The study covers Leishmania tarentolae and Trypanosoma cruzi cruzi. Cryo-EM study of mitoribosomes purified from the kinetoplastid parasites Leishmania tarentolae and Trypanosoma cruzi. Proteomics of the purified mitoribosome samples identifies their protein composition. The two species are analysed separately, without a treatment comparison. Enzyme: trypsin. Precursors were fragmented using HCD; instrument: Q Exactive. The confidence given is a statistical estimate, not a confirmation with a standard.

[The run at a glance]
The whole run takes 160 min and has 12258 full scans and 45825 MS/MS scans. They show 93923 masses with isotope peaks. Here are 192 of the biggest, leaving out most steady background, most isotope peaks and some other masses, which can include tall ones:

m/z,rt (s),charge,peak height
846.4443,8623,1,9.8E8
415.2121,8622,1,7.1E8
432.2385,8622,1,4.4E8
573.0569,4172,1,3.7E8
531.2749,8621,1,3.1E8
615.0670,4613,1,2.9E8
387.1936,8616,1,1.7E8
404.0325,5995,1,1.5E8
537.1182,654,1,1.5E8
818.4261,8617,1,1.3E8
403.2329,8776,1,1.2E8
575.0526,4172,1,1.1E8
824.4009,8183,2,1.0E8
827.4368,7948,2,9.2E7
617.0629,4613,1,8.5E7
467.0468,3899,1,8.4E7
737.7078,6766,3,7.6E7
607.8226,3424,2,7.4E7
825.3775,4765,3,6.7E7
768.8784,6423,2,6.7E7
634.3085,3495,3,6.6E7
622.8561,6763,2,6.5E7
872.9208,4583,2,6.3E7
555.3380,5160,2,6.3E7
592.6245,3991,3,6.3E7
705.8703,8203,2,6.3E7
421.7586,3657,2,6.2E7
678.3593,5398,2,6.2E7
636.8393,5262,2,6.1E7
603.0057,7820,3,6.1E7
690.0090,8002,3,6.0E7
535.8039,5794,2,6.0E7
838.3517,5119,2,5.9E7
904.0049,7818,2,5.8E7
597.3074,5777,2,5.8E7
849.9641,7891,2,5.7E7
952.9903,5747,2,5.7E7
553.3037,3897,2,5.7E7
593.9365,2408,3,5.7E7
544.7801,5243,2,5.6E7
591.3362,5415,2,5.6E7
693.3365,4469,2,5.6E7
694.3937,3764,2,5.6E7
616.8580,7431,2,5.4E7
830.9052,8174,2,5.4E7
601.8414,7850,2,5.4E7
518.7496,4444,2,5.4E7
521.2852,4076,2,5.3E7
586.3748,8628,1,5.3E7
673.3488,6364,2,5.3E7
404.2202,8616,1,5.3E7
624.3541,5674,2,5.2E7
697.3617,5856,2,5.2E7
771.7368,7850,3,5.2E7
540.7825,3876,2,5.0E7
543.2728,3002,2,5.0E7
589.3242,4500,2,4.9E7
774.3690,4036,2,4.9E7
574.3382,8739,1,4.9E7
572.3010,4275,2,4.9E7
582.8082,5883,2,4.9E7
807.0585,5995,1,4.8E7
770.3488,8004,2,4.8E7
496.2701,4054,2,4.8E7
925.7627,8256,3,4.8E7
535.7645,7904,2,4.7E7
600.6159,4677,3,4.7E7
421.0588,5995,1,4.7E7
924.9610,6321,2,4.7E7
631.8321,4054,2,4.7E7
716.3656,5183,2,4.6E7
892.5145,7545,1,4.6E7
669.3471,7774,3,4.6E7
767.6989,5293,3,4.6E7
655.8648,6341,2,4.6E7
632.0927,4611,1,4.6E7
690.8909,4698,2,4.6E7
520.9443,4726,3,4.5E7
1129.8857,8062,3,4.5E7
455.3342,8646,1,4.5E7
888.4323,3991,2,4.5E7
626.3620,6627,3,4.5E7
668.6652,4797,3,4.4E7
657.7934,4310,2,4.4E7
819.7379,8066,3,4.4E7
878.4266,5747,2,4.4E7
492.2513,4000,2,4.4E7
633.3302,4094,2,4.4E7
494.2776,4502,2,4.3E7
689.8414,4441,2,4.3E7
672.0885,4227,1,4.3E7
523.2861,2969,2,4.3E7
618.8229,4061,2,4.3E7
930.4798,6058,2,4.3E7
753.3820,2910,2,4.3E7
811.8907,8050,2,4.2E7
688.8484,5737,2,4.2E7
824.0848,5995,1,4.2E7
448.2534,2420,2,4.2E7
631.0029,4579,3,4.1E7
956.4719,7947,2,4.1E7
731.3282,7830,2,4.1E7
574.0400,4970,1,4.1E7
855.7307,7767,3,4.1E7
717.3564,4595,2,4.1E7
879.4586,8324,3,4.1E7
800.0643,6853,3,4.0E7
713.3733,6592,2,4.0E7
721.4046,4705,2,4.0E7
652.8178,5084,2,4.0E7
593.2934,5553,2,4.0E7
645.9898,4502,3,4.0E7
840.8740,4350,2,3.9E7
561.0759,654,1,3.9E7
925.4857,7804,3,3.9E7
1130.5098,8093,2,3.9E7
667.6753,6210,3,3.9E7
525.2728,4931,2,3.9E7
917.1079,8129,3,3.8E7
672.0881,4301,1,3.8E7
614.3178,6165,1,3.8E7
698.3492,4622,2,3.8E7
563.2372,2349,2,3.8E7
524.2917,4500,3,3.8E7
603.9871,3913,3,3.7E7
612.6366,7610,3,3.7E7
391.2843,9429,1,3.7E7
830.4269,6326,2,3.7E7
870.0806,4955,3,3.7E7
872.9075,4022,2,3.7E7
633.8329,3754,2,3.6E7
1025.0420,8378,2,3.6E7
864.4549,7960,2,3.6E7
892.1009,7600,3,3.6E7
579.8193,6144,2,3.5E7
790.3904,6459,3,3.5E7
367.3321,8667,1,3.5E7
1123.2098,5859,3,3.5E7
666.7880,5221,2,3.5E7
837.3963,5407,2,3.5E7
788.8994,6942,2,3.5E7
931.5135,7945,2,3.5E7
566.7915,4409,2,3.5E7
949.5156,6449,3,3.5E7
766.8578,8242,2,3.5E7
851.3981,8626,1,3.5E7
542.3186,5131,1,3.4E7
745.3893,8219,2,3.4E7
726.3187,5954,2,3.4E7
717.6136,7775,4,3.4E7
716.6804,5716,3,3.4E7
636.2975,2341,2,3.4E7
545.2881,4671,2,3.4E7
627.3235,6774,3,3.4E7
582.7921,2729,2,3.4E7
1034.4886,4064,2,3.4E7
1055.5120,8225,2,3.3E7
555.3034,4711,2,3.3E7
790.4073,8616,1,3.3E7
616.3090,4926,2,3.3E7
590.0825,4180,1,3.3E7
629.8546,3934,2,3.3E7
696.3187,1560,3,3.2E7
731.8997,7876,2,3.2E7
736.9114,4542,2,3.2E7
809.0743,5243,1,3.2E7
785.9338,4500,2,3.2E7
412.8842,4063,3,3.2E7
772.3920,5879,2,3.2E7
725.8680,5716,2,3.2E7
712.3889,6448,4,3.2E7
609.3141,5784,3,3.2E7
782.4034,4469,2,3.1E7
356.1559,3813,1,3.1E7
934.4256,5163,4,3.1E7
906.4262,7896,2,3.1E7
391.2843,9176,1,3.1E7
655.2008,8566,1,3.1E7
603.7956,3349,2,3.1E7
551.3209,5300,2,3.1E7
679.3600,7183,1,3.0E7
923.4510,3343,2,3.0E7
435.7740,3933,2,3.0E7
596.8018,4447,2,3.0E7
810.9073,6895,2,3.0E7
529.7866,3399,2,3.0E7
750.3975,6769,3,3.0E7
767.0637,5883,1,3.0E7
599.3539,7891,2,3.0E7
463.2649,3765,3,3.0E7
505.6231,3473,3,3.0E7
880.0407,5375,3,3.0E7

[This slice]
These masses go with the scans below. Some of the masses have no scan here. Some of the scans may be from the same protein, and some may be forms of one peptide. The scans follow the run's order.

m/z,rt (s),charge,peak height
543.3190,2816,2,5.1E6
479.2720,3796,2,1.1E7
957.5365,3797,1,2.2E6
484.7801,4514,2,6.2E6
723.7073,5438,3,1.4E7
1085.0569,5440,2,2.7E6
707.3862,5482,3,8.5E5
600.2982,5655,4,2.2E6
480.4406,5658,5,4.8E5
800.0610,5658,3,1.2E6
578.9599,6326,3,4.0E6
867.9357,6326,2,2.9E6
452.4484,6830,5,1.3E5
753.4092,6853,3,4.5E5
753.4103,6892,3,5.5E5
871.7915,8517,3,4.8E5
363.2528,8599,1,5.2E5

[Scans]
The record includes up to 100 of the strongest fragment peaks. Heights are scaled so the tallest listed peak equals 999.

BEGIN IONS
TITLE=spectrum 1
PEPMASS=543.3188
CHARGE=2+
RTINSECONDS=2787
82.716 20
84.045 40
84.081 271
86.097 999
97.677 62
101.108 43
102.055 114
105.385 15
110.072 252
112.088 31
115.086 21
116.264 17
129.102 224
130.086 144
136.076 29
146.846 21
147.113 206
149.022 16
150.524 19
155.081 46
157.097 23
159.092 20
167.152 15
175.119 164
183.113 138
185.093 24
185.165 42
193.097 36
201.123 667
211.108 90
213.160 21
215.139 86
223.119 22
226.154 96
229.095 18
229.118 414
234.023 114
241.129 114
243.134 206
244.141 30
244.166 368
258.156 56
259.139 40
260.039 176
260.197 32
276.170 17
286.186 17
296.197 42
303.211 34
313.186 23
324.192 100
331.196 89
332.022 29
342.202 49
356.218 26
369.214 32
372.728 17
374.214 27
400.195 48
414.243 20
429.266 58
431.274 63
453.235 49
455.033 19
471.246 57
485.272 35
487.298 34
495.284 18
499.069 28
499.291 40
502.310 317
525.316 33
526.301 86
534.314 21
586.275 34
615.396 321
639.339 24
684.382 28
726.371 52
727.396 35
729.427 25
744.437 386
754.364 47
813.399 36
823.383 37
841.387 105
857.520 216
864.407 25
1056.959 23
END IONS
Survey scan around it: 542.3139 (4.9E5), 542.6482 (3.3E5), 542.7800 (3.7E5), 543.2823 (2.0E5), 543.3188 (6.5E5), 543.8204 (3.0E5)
Peptide: EVIELAQRK (99%)
Protein: Translation initiation factor IF-2, chloroplastic (LtaPh_2211900, A0A640KHR1)
Assigned peaks: 84.05: Imm-E-H2O; 84.08: Imm-K-NH3; 86.10: Imm-L/I; 101.11: Imm-K; 102.06: a1; 112.09: Imm-R-NH3; 129.10: y1-H2O; 130.09: y1-NH3; 147.11: y1; 185.17: internal VI-CO; 201.12: a2; 211.11: b2-H2O; 213.16: internal VI; 215.14: internal IE-CO; 229.12: b2; 243.13: internal IE; 286.19: y2-NH3; 303.21: y2; 313.19: internal LAQ; 324.19: b3-H2O; 342.20: b3; 356.22: internal IEL; 414.24: y3-NH3; 429.27: y7++; 431.27: y3; 453.24: b4-H2O; 471.25: b4; 502.31: y4; 534.31: p-H2O++; 615.40: y5; 744.44: y6; 857.52: y7

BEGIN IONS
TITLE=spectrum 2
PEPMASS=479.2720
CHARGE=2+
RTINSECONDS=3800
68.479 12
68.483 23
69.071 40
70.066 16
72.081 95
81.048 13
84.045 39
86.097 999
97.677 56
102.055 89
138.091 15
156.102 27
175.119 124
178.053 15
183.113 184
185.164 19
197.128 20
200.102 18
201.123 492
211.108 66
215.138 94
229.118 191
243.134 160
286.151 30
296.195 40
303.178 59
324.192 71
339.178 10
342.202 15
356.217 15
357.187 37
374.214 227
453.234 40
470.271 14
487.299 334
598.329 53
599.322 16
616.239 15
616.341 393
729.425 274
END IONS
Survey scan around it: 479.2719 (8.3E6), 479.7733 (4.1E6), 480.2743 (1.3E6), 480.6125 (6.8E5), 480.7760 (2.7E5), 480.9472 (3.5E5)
Compared with scan 1, the neutral mass is about 128.09 Da lighter. Shared peaks include that scan's b2 and b3. Moved by the same mass: that scan's y2 to 175.12 (y1 here), y3 to 303.18 (y2 here), y4 to 374.21 (y3 here), y5 to 487.30 (y4 here), y6 to 616.34 (y5 here).
Peptide: EVIELAQR (99%)
Protein: Translation initiation factor IF-2, chloroplastic (LtaPh_2211900, A0A640KHR1)
Assigned peaks: 72.08: Imm-V; 84.05: Imm-E-H2O; 86.10: Imm-L/I; 102.06: a1; 175.12: y1; 200.10: internal AQ; 201.12: a2; 211.11: b2-H2O; 215.14: internal IE-CO; 229.12: b2; 243.13: internal IE; 286.15: y2-NH3; 303.18: y2; 324.19: b3-H2O; 342.20: b3; 356.22: internal IEL; 357.19: y3-NH3; 374.21: y3; 453.23: b4-H2O; 470.27: p-H2O++; 487.30: y4; 598.33: y5-H2O; 616.34: y5; 729.43: y6

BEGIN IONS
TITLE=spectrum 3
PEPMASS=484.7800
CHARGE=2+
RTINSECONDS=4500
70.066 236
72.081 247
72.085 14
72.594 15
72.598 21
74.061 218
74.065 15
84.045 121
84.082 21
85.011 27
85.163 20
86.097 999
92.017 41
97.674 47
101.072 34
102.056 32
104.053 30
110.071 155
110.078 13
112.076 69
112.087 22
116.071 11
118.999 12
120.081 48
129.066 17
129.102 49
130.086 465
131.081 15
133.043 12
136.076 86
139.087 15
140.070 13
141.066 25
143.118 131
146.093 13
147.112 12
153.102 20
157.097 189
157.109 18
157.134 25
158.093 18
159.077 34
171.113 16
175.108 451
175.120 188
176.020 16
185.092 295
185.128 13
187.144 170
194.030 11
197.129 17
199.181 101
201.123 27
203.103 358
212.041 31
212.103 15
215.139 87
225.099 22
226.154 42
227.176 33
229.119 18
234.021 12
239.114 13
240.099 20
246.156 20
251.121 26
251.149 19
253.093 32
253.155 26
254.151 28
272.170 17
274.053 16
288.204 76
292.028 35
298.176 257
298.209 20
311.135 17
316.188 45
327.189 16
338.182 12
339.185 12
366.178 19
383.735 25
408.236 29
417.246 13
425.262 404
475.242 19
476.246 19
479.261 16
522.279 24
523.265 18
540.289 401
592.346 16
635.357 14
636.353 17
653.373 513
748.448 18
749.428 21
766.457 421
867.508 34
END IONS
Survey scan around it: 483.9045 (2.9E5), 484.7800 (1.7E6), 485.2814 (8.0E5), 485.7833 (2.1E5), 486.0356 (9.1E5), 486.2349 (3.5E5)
Peptide: TTLLDHLR (99%)
Protein: Translation initiation factor IF-2, chloroplastic (LtaPh_2211900, A0A640KHR1)
Assigned peaks: 74.06: a1; 86.10: Imm-L/I; 110.07: Imm-H; 112.09: Imm-R-NH3; 157.11: y1-H2O; 158.09: y1-NH3; 175.11: a2; 175.12: y1; 185.09: b2-H2O; 187.14: internal TL-CO; 197.13: internal TL-H2O; 199.18: internal LL-CO; 201.12: internal LD-CO; 203.10: b2; 215.14: internal TL; 225.10: internal DH-CO; 227.18: internal LL; 229.12: internal LD; 251.15: internal HL; 253.09: internal DH; 288.20: y2; 298.18: b3-H2O; 316.19: b3; 327.19: y5++; 366.18: internal LDH; 383.74: y6++; 408.24: y3-NH3; 425.26: y3; 479.26: internal LLDH; 522.28: y4-H2O; 523.27: y4-NH3; 540.29: y4; 635.36: y5-H2O; 636.35: y5-NH3; 653.37: y5; 748.45: y6-H2O; 749.43: y6-NH3; 766.46: y6; 867.51: y7

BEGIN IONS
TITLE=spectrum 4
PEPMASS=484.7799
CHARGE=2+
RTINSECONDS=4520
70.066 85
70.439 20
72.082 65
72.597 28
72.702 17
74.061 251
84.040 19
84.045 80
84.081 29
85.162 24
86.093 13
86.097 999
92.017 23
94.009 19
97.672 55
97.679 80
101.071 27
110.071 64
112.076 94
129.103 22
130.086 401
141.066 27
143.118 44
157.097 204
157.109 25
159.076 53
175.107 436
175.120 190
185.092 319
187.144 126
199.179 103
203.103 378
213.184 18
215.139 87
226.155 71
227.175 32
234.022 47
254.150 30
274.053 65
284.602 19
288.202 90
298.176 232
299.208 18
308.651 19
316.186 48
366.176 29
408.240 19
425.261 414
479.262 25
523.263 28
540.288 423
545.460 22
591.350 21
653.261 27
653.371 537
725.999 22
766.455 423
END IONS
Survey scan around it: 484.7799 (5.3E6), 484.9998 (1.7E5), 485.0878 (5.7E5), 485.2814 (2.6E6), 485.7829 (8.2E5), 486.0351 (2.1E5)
The same precursor as scan 3 and at about the same time. The peaks in common include scan 3's b2, b3, y1, y2, y3, y4, y5 and y6.
Peptide: TTLLDHLR (99%)
Protein: Translation initiation factor IF-2, chloroplastic (LtaPh_2211900, A0A640KHR1)
Assigned peaks: 74.06: a1; 86.10: Imm-L/I; 110.07: Imm-H; 157.11: y1-H2O; 175.11: a2; 175.12: y1; 185.09: b2-H2O; 187.14: internal TL-CO; 199.18: internal LL-CO; 203.10: b2; 215.14: internal TL; 227.18: internal LL; 288.20: y2; 298.18: b3-H2O; 316.19: b3; 366.18: internal LDH; 425.26: y3; 479.26: internal LLDH; 523.26: y4-NH3; 540.29: y4; 653.37: y5; 766.46: y6

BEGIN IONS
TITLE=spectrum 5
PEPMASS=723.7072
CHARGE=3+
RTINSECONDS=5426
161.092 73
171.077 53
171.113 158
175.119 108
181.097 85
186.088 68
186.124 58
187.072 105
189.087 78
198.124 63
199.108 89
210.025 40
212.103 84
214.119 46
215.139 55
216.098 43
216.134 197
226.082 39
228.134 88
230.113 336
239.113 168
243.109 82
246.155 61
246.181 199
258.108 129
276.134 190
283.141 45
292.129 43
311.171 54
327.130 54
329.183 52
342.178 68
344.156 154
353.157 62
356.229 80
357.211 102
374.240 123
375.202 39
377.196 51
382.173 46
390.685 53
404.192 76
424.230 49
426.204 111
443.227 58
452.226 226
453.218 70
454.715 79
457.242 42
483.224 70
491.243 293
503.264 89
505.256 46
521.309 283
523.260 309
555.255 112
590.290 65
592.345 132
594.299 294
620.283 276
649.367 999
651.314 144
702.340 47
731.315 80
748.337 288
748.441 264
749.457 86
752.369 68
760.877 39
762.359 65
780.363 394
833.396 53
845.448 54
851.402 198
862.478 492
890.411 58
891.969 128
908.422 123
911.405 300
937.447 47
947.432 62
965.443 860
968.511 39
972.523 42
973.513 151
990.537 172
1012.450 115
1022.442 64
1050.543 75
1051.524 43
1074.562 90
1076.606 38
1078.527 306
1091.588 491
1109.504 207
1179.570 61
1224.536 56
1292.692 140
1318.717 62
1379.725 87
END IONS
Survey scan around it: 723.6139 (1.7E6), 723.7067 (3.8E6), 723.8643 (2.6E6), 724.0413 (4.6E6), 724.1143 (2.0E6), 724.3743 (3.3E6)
Peptide: HTNVAAGEAGGITQNVGAFQVK (99%)
Protein: Translation initiation factor IF-2, chloroplastic (LtaPh_2211900, A0A640KHR1)
Assigned peaks: 171.11: internal VA; 186.09: internal AGG; 186.12: internal NV-CO; 187.07: internal GE; 212.10: internal TQ-H2O; 214.12: internal NV; 215.14: internal IT; 216.10: internal TN; 228.13: internal QV; 230.11: internal TQ; 239.11: b2; 243.11: internal QN; 246.18: y2; 258.11: internal AGE; 276.13: internal FQ; 329.18: internal GGIT; 342.18: internal QNV; 344.16: internal TQN; 353.16: b3; 356.23: y3-H2O; 357.21: y3-NH3; 374.24: y3; 375.20: internal FQV; 382.17: b8-NH3++; 390.69: b8++; 404.19: internal GAFQ; 424.23: a4; 426.20: b9++; 443.23: internal TQNV; 452.23: b4; 454.72: b10++; 457.24: internal ITQN; 483.22: b11++; 505.26: b5-H2O; 521.31: y4; 523.26: b5; 590.29: b13++; 592.35: y5; 594.30: b6; 649.37: y6; 702.34: b15-H2O++; 748.44: y7; 752.37: b16-NH3++; 760.88: b16++; 762.36: b8-H2O; 780.36: b8; 833.40: b9-H2O; 845.45: y8-NH3; 851.40: b9; 862.48: y8; 890.41: b10-H2O; 908.42: b10; 937.45: a11; 947.43: b11-H2O; 965.44: b11; 973.51: y9-NH3; 990.54: y9; 1074.56: y10-NH3; 1078.53: b12; 1091.59: y10; 1179.57: b13; 1318.72: y13
Likely co-fragmented peptide: STSKSPNILRLPANTSDPTYQENMAR [z=4] - 175.12: y1; 189.09: b2; 246.16: y2; 377.20: y3; 491.24: b5; 620.28: y5; 748.34: y6; 911.41: y7; 1012.45: y8; 1109.50: y9; 1224.54: y10

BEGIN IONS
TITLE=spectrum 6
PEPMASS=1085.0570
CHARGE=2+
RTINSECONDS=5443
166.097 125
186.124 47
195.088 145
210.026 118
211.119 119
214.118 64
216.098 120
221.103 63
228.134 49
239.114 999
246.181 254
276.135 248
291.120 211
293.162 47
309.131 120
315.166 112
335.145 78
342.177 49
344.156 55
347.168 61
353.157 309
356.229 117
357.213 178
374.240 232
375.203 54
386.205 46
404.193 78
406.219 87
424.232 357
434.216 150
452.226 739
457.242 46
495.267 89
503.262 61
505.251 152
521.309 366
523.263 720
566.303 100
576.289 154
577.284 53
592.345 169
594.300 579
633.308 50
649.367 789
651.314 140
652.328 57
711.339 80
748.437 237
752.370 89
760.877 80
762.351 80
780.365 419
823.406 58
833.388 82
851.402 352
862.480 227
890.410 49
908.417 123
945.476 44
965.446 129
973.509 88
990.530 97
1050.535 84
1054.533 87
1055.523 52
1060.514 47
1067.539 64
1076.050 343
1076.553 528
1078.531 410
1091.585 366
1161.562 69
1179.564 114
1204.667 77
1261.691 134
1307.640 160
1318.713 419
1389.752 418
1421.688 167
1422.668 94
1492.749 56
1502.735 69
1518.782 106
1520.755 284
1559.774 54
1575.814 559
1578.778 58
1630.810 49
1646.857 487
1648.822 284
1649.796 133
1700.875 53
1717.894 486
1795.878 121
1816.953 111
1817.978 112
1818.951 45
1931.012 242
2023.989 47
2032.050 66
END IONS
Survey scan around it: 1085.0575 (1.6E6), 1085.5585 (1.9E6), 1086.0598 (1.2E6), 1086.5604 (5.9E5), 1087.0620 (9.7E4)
Same neutral mass as scan 5, at another charge and at about the same time. Shared peaks include scan 5's y4, y5, y6, y7, y8, y9, y10 and y13.
Peptide: HTNVAAGEAGGITQNVGAFQVK (99%)
Protein: Translation initiation factor IF-2, chloroplastic (LtaPh_2211900, A0A640KHR1)
Assigned peaks: 186.12: internal NV-CO; 211.12: a2; 214.12: internal NV; 216.10: internal TN; 221.10: b2-H2O; 228.13: internal QV; 239.11: b2; 246.18: y2; 276.14: internal FQ; 315.17: internal TNV; 335.15: b3-H2O; 342.18: internal QNV; 344.16: internal TQN; 353.16: b3; 356.23: y3-H2O; 357.21: y3-NH3; 374.24: y3; 375.20: internal FQV; 386.21: internal TNVA; 404.19: internal GAFQ; 424.23: a4; 434.22: b4-H2O; 452.23: b4; 457.24: internal ITQN; 495.27: a5; 505.25: b5-H2O; 521.31: y4; 523.26: b5; 566.30: a6; 576.29: b6-H2O; 592.35: y5; 594.30: b6; 633.31: b7-H2O; 649.37: y6; 711.34: b15++; 748.44: y7; 752.37: b16-NH3++; 760.88: b16++; 762.35: b8-H2O; 780.37: b8; 823.41: a9; 833.39: b9-H2O; 851.40: b9; 862.48: y8; 890.41: b10-H2O; 908.42: b10; 965.45: b11; 973.51: y9-NH3; 990.53: y9; 1050.54: a12; 1060.51: b12-H2O; 1076.05: p-H2O++; 1076.55: p-NH3++; 1078.53: b12; 1091.59: y10; 1161.56: b13-H2O; 1204.67: y11; 1261.69: y12; 1307.64: b14; 1318.71: y13; 1389.75: y14; 1421.69: b15; 1492.75: a16; 1502.74: b16-H2O; 1518.78: y15; 1520.76: b16; 1575.81: y16; 1646.86: y17; 1700.88: y18-NH3; 1717.89: y18; 1795.88: b19; 1816.95: y19; 1931.01: y20; 2032.05: y21

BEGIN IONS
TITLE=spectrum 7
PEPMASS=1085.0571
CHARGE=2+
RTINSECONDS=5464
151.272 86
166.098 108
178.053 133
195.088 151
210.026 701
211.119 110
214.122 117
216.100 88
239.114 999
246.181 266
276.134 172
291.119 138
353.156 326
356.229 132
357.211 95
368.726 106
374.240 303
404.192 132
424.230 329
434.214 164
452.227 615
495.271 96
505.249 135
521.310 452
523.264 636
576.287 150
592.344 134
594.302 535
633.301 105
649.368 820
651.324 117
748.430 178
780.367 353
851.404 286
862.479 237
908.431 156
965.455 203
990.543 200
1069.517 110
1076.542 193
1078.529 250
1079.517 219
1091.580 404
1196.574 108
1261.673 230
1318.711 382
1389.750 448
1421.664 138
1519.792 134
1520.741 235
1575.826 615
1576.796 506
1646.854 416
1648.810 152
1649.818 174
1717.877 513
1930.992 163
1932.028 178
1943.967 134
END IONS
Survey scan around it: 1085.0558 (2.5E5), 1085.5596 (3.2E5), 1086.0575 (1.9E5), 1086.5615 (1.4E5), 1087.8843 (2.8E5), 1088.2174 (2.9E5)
Same neutral mass as scan 5, in a different charge state. The peaks in common include that scan's y4, y5, y6, y7, y8, y9, y10 and y13.
Peptide: HTNVAAGEAGGITQNVGAFQVK (99%)
Protein: Translation initiation factor IF-2, chloroplastic (LtaPh_2211900, A0A640KHR1)
Assigned peaks: 211.12: a2; 239.11: b2; 246.18: y2; 276.13: internal FQ; 353.16: b3; 356.23: y3-H2O; 357.21: y3-NH3; 374.24: y3; 404.19: internal GAFQ; 424.23: a4; 434.21: b4-H2O; 452.23: b4; 495.27: a5; 505.25: b5-H2O; 521.31: y4; 523.26: b5; 576.29: b6-H2O; 592.34: y5; 594.30: b6; 633.30: b7-H2O; 649.37: y6; 651.32: b7; 748.43: y7; 780.37: b8; 851.40: b9; 862.48: y8; 908.43: b10; 965.46: b11; 990.54: y9; 1076.54: p-NH3++; 1078.53: b12; 1091.58: y10; 1261.67: y12; 1318.71: y13; 1389.75: y14; 1421.66: b15; 1520.74: b16; 1575.83: y16; 1646.85: y17; 1648.81: b18; 1649.82: b18 13C; 1717.88: y18; 1930.99: y20

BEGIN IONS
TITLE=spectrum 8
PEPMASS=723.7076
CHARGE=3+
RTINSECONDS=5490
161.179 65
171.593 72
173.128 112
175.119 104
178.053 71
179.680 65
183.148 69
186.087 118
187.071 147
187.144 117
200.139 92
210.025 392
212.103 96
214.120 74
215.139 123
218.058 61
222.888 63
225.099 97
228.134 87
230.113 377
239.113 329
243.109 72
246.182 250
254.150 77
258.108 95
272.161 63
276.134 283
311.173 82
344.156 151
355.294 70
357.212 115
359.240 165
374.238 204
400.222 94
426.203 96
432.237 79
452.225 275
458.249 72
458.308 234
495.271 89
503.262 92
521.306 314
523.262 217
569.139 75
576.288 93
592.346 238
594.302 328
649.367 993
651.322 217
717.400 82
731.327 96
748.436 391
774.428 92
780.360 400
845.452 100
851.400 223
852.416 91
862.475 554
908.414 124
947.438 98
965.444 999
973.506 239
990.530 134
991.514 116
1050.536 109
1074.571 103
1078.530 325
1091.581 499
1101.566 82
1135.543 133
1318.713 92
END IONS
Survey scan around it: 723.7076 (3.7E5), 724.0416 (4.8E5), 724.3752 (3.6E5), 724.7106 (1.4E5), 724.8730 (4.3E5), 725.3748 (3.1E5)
Same precursor as scan 5. Recurring here: that scan's y4, y5, y6, y7, y8, y9, y10 and y13.
Peptide: HTNVAAGEAGGITQNVGAFQVK (99%)
Protein: Translation initiation factor IF-2, chloroplastic (LtaPh_2211900, A0A640KHR1)
Assigned peaks: 186.09: internal AGG; 187.07: internal GE; 187.14: internal IT-CO; 200.14: internal QV-CO; 212.10: internal TQ-H2O; 214.12: internal NV; 215.14: internal IT; 228.13: internal QV; 230.11: internal TQ; 239.11: b2; 243.11: internal QN; 246.18: y2; 254.15: internal GIT-H2O; 258.11: internal AGE; 272.16: internal GIT; 276.13: internal FQ; 344.16: internal TQN; 357.21: y3-NH3; 374.24: y3; 400.22: internal GITQ; 426.20: b9++; 452.23: b4; 495.27: a5; 521.31: y4; 523.26: b5; 576.29: b6-H2O; 592.35: y5; 594.30: b6; 649.37: y6; 651.32: b7; 748.44: y7; 780.36: b8; 845.45: y8-NH3; 851.40: b9; 862.48: y8; 908.41: b10; 947.44: b11-H2O; 965.44: b11; 973.51: y9-NH3; 990.53: y9; 1050.54: a12; 1074.57: y10-NH3; 1078.53: b12; 1091.58: y10; 1318.71: y13

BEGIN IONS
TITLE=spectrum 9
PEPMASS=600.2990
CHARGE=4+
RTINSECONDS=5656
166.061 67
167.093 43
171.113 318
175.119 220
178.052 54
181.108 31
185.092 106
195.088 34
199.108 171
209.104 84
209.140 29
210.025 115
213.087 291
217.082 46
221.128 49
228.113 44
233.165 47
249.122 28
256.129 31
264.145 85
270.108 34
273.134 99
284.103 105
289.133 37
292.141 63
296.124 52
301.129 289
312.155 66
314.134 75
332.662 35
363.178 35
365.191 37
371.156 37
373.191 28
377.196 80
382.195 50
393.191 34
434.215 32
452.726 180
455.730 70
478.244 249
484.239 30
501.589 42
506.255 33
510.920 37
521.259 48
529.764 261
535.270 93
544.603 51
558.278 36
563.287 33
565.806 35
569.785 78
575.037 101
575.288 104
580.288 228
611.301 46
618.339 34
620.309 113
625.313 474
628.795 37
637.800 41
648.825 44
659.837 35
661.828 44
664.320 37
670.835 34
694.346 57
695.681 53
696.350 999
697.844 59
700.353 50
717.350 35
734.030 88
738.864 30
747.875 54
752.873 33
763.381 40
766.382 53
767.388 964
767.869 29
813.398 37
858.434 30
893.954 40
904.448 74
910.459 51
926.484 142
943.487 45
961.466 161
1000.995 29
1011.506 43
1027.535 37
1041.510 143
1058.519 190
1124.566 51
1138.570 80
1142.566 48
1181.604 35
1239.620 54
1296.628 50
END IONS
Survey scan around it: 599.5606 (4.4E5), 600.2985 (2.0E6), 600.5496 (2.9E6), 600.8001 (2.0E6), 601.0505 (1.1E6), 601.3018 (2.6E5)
Peptide: TPDGHRVTFIDTPGHAAFTAMR (98%)
Protein: Translation initiation factor IF-2, chloroplastic (LtaPh_2211900, A0A640KHR1)
Assigned peaks: 167.09: internal GH-CO; 171.11: a2; 175.12: y1; 181.11: internal HA-CO; 185.09: internal PD-CO; 195.09: internal GH; 199.11: b2; 209.10: internal HA; 213.09: internal PD; 217.08: internal DT; 221.13: internal TF-CO; 249.12: internal TF; 256.13: internal TPG; 270.11: internal PDG; 289.13: y2-NH3; 292.14: internal PGH; 296.12: b3-H2O; 314.13: b3; 332.66: b6++; 363.18: internal PGHA; 371.16: b4; 373.19: b7-H2O++; 377.20: y3; 382.20: b7++; 393.19: internal TPGH; 434.22: internal PGHAA; 452.73: y8++; 478.24: y4; 506.26: b9++; 529.76: y10++; 544.60: b15+++; 575.04: y21++++; 575.29: y21++++ 13C; 580.29: y11++; 611.30: b11-H2O++; 620.31: b11++; 625.31: y5; 628.80: y12-H2O++; 637.80: y12++; 661.83: b12-H2O++; 664.32: b6; 670.84: b12++; 694.35: y13++; 695.68: y19+++; 696.35: y6; 734.03: y20+++; 738.86: b14-H2O++; 747.88: b14++; 763.38: b7; 766.38: y21+++; 767.39: y7; 904.45: y8; 961.47: y9; 1011.51: b9; 1058.52: y10; 1239.62: b11

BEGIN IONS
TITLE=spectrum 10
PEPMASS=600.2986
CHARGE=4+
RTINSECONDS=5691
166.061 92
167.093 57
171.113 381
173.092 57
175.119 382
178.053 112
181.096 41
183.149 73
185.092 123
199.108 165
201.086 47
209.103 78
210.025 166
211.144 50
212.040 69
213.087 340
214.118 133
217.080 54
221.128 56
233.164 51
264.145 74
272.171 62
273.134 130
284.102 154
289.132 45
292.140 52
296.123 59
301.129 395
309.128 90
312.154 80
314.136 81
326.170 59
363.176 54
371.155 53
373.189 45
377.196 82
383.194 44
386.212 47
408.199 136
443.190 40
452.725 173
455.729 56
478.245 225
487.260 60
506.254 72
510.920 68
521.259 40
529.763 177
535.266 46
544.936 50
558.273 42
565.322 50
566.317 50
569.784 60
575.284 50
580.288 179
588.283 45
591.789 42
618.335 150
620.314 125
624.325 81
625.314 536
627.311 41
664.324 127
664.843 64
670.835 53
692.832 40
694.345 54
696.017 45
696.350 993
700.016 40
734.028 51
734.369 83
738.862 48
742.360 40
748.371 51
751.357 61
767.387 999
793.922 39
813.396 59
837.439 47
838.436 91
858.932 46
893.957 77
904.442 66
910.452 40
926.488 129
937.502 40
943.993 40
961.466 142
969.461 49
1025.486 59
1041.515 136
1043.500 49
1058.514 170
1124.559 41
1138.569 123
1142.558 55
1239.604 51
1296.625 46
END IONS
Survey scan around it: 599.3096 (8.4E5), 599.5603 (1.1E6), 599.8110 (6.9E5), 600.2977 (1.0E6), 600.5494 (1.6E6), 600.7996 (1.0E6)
The same precursor as scan 9. The peaks in common include that scan's y8, y8++, y9, y10, y10++, y11++, y13++ and y20+++.
Peptide: TPDGHRVTFIDTPGHAAFTAMR (99%)
Protein: Translation initiation factor IF-2, chloroplastic (LtaPh_2211900, A0A640KHR1)
Assigned peaks: 171.11: a2; 173.09: internal TA; 175.12: y1; 181.10: b2-H2O; 185.09: internal PD-CO; 199.11: b2; 209.10: internal HA; 213.09: internal PD; 217.08: internal DT; 289.13: y2-NH3; 292.14: internal PGH; 296.12: b3-H2O; 314.14: b3; 363.18: internal PGHA; 371.16: b4; 373.19: b7-H2O++; 377.20: y3; 452.73: y8++; 478.25: y4; 506.25: b9++; 529.76: y10++; 580.29: y11++; 620.31: b11++; 625.31: y5; 664.32: b6; 670.84: b12++; 694.35: y13++; 696.35: y6; 734.03: y20+++; 738.86: b14-H2O++; 767.39: y7; 858.93: y16-H2O++; 904.44: y8; 961.47: y9; 1058.51: y10; 1239.60: b11
Likely co-fragmented peptide: NGHVPLPIDTDVAEVNVHTNPR [z=4] - 272.17: y2; 309.13: b3; 386.21: y3; 408.20: b4; 487.26: y4; 618.34: b6; 624.33: y5

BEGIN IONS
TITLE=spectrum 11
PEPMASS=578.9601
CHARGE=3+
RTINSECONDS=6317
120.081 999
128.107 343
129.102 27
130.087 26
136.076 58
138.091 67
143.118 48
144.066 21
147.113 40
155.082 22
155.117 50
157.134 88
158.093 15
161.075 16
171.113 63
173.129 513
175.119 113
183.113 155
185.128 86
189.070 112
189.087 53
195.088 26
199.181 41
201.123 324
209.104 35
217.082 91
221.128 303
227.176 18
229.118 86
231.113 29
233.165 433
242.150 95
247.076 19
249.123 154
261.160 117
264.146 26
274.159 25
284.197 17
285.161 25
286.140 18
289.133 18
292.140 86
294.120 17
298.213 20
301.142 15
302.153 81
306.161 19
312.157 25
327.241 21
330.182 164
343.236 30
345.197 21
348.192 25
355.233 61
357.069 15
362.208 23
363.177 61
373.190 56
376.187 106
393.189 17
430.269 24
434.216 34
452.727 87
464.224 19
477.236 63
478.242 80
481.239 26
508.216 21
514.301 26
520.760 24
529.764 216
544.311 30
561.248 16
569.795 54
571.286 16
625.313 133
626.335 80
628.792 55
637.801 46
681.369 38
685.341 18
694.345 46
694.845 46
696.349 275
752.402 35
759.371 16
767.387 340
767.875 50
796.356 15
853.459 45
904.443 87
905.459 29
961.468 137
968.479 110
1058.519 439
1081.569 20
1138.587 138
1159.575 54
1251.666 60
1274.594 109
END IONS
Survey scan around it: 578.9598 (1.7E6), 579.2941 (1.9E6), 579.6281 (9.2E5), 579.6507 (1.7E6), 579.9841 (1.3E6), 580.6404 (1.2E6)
Against scan 10, this peptide measures about 663.31 Da lighter. Recurring here: scan 10's y6, y7, y8, y8++, y9, y10, y10++ and y13++.
Peptide: VTFIDTPGHAAFTAMR (99%)
Protein: Translation initiation factor IF-2, chloroplastic (LtaPh_2211900, A0A640KHR1)
Assigned peaks: 120.08: Imm-F; 155.08: internal PG; 158.09: y1-NH3; 173.13: a2; 175.12: y1; 183.11: b2-H2O; 189.09: internal DT-CO; 195.09: internal GH; 201.12: b2; 209.10: internal HA; 217.08: internal DT; 221.13: internal TF-CO; 229.12: internal ID; 231.11: y4-NH3++; 233.17: internal FI-CO; 249.12: internal TF; 261.16: internal FI; 289.13: y2-NH3; 292.14: internal PGH; 306.16: y2; 330.18: b3-H2O; 348.19: b3; 362.21: internal TFI; 363.18: internal PGHA; 376.19: internal FID; 393.19: internal TPGH; 434.22: internal PGHAA; 452.73: y8++; 477.24: internal TFID; 478.24: y4; 481.24: y9++; 520.76: y10-H2O++; 529.76: y10++; 571.29: y11-H2O++; 625.31: y5; 628.79: y12-H2O++; 637.80: y12++; 685.34: y13-H2O++; 694.35: y13++; 694.85: y13++ 13C; 696.35: y6; 759.37: y14-NH3++; 767.39: y7; 767.88: y14++; 904.44: y8; 961.47: y9; 968.48: b9; 1058.52: y10; 1159.58: y11; 1274.59: y12
Likely co-fragmented peptide: MGIAIIGIDTAHNSPVK [z=3] - 147.11: y1; 189.07: b2; 302.15: b3; 343.24: y3; 373.19: b4; 430.27: y4; 544.31: y5; 681.37: y6; 752.40: y7; 853.46: y8; 1081.57: y10; 1138.59: y11; 1251.67: y12

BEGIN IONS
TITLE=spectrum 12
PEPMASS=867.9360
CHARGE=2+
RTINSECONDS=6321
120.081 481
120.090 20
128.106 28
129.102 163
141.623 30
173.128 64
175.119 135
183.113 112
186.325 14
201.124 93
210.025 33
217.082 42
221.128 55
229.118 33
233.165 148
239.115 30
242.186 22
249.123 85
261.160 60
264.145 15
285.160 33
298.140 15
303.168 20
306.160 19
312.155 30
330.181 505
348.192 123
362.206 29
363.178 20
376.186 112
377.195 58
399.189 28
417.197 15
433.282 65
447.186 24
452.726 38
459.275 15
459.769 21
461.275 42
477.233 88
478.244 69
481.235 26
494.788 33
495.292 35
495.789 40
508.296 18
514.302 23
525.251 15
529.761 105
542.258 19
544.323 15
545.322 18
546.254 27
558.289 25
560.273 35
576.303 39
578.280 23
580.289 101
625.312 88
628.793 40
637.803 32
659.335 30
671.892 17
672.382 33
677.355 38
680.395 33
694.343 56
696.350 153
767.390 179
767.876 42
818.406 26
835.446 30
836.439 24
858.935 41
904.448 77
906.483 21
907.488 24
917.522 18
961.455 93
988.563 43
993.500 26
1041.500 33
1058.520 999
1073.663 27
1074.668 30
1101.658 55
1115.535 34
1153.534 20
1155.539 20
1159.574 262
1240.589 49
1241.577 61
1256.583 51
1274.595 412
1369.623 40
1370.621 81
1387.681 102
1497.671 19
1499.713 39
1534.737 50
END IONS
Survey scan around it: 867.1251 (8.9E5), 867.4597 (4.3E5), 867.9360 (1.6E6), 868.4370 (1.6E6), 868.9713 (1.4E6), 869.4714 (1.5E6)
Same neutral mass as scan 11, at another charge and at about the same time. Shared peaks include scan 11's y9++, y10, y10++, y11, y12, y12++, y13++ and y14++.
Peptide: VTFIDTPGHAAFTAMR (99%)
Protein: Translation initiation factor IF-2, chloroplastic (LtaPh_2211900, A0A640KHR1)
Assigned peaks: 120.08: Imm-F; 173.13: a2; 175.12: y1; 183.11: b2-H2O; 201.12: b2; 217.08: internal DT; 221.13: internal TF-CO; 229.12: internal ID; 233.17: internal FI-CO; 249.12: internal TF; 261.16: internal FI; 306.16: y2; 330.18: b3-H2O; 348.19: b3; 362.21: internal TFI; 363.18: internal PGHA; 376.19: internal FID; 377.20: y3; 433.28: a4; 452.73: y8++; 461.28: b4; 477.23: internal TFID; 478.24: y4; 481.24: y9++; 529.76: y10++; 558.29: b5-H2O; 576.30: b5; 580.29: y11++; 625.31: y5; 628.79: y12-H2O++; 637.80: y12++; 659.34: b6-H2O; 677.36: b6; 694.34: y13++; 696.35: y6; 767.39: y7; 767.88: y14++; 818.41: y15++; 858.94: p-H2O++; 904.45: y8; 961.46: y9; 1041.50: y10-NH3; 1058.52: y10; 1159.57: y11; 1256.58: y12-H2O; 1274.60: y12; 1387.68: y13; 1534.74: y14

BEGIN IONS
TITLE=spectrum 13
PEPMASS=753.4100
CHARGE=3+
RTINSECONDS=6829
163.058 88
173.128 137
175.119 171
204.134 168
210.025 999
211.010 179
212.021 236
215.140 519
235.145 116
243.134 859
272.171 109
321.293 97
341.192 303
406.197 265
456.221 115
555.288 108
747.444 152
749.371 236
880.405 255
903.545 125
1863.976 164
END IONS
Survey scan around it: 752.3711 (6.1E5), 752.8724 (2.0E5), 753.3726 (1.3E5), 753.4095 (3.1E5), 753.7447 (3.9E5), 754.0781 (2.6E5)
Peptide: IEYLPRPPIVSIMGHVDHGK (90%)
Protein: Translation initiation factor IF-2, chloroplastic (LtaPh_2211900, A0A640KHR1)
Assigned peaks: 204.13: y2; 215.14: a2; 243.13: b2; 341.19: y3; 406.20: b3; 456.22: y4; 555.29: y5; 749.37: y7; 880.41: y8

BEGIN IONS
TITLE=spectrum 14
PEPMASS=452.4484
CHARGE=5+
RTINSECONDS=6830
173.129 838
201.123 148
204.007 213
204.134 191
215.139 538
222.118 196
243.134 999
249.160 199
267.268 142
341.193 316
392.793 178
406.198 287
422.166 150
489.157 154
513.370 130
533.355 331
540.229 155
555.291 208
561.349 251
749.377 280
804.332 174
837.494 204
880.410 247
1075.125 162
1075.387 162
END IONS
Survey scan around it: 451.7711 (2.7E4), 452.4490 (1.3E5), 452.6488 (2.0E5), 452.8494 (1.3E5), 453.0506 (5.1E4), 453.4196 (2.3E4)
Same neutral mass as scan 13, at another charge and at about the same time. Shared peaks include scan 13's b2, b3, y2, y3, y5 and y8.
Peptide: IEYLPRPPIVSIMGHVDHGK (90%)
Protein: Translation initiation factor IF-2, chloroplastic (LtaPh_2211900, A0A640KHR1)
Assigned peaks: 173.13: internal SI-CO; 201.12: internal SI; 204.13: y2; 215.14: a2; 243.13: b2; 341.19: y3; 406.20: b3; 555.29: y5; 561.35: internal PRPPI; 880.41: y8

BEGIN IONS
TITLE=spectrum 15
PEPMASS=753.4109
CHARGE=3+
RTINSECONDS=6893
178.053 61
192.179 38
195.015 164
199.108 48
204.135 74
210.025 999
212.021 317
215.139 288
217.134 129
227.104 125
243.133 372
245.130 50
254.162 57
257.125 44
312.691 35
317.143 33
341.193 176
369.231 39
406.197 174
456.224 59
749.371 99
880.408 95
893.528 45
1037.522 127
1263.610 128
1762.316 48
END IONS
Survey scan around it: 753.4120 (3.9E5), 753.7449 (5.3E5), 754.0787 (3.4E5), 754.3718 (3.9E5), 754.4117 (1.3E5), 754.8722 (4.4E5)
The same precursor as scan 13. Recurring here: that scan's b2, b3, y2, y3, y4, y7 and y8.
Peptide: IEYLPRPPIVSIMGHVDHGK (90%)
Protein: Translation initiation factor IF-2, chloroplastic (LtaPh_2211900, A0A640KHR1)
Assigned peaks: 204.14: y2; 215.14: a2; 243.13: b2; 341.19: y3; 406.20: b3; 456.22: y4; 749.37: y7; 880.41: y8

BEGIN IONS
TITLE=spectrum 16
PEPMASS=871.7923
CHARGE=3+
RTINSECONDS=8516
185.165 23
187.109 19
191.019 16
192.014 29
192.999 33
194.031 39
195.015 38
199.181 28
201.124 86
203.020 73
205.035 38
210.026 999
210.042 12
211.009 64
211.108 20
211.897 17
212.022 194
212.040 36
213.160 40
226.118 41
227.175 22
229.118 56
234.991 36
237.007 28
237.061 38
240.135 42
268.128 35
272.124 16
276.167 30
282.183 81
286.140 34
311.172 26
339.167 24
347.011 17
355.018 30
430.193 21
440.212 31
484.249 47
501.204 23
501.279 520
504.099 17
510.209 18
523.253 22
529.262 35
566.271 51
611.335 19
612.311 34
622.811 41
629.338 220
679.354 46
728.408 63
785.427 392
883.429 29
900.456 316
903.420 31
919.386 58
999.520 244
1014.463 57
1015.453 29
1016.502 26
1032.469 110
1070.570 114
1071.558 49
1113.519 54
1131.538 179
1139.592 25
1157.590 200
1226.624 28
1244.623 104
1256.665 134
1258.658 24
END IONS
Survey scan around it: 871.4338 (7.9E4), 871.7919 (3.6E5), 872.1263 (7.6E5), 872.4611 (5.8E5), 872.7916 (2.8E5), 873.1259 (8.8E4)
Peptide: EVGATTNDMIVLIVSAVDGVQPQTR (99%)
Protein: Translation initiation factor IF-2, chloroplastic (LtaPh_2211900, A0A640KHR1)
Assigned peaks: 185.17: internal IV-CO; 187.11: internal VS; 199.18: internal LI-CO; 201.12: a2; 211.11: b2-H2O; 213.16: internal IV; 226.12: internal QP; 227.18: internal LI; 229.12: b2; 268.13: b3-H2O; 272.12: internal VDG; 276.17: y2; 286.14: b3; 339.17: b4-H2O; 440.21: b5-H2O; 484.25: y4-NH3; 501.28: y4; 612.31: y5-NH3; 629.34: y5; 728.41: y6; 785.43: y7; 883.43: y8-NH3; 900.46: y8; 919.39: b9; 999.52: y9; 1014.46: b10-H2O; 1032.47: b10; 1070.57: y10; 1113.52: b11-H2O; 1131.54: b11; 1139.59: y11-H2O; 1157.59: y11; 1244.62: b12; 1256.67: y12

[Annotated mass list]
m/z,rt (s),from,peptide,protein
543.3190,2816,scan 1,EVIELAQRK,"Translation initiation factor IF-2, chloroplastic (A0A640KHR1)"
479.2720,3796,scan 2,EVIELAQR,"Translation initiation factor IF-2, chloroplastic (A0A640KHR1)"
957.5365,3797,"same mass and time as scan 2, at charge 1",EVIELAQR,"Translation initiation factor IF-2, chloroplastic (A0A640KHR1)"
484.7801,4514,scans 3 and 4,TTLLDHLR,"Translation initiation factor IF-2, chloroplastic (A0A640KHR1)"
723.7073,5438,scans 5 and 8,HTNVAAGEAGGITQNVGAFQVK,"Translation initiation factor IF-2, chloroplastic (A0A640KHR1)"
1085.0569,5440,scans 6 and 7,HTNVAAGEAGGITQNVGAFQVK,"Translation initiation factor IF-2, chloroplastic (A0A640KHR1)"
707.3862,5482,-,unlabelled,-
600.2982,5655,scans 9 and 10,TPDGHRVTFIDTPGHAAFTAMR,"Translation initiation factor IF-2, chloroplastic (A0A640KHR1)"
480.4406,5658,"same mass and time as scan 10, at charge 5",TPDGHRVTFIDTPGHAAFTAMR,"Translation initiation factor IF-2, chloroplastic (A0A640KHR1)"
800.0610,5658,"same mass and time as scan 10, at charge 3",TPDGHRVTFIDTPGHAAFTAMR,"Translation initiation factor IF-2, chloroplastic (A0A640KHR1)"
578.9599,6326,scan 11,VTFIDTPGHAAFTAMR,"Translation initiation factor IF-2, chloroplastic (A0A640KHR1)"
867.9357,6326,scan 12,VTFIDTPGHAAFTAMR,"Translation initiation factor IF-2, chloroplastic (A0A640KHR1)"
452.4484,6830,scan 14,IEYLPRPPIVSIMGHVDHGK,"Translation initiation factor IF-2, chloroplastic (A0A640KHR1)"
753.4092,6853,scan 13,IEYLPRPPIVSIMGHVDHGK,"Translation initiation factor IF-2, chloroplastic (A0A640KHR1)"
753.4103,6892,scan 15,IEYLPRPPIVSIMGHVDHGK,"Translation initiation factor IF-2, chloroplastic (A0A640KHR1)"
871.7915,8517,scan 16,EVGATTNDMIVLIVSAVDGVQPQTR,"Translation initiation factor IF-2, chloroplastic (A0A640KHR1)"
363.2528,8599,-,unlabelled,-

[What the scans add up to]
- Scans 1, 2, 3, 4, 5, 6, 7, 8, 9, 10, 11, 12, 13, 14, 15 and 16: 8 peptides of Translation initiation factor IF-2, chloroplastic (LtaPh_2211900, A0A640KHR1). These scans cover residues 244-349 of its 844 residues.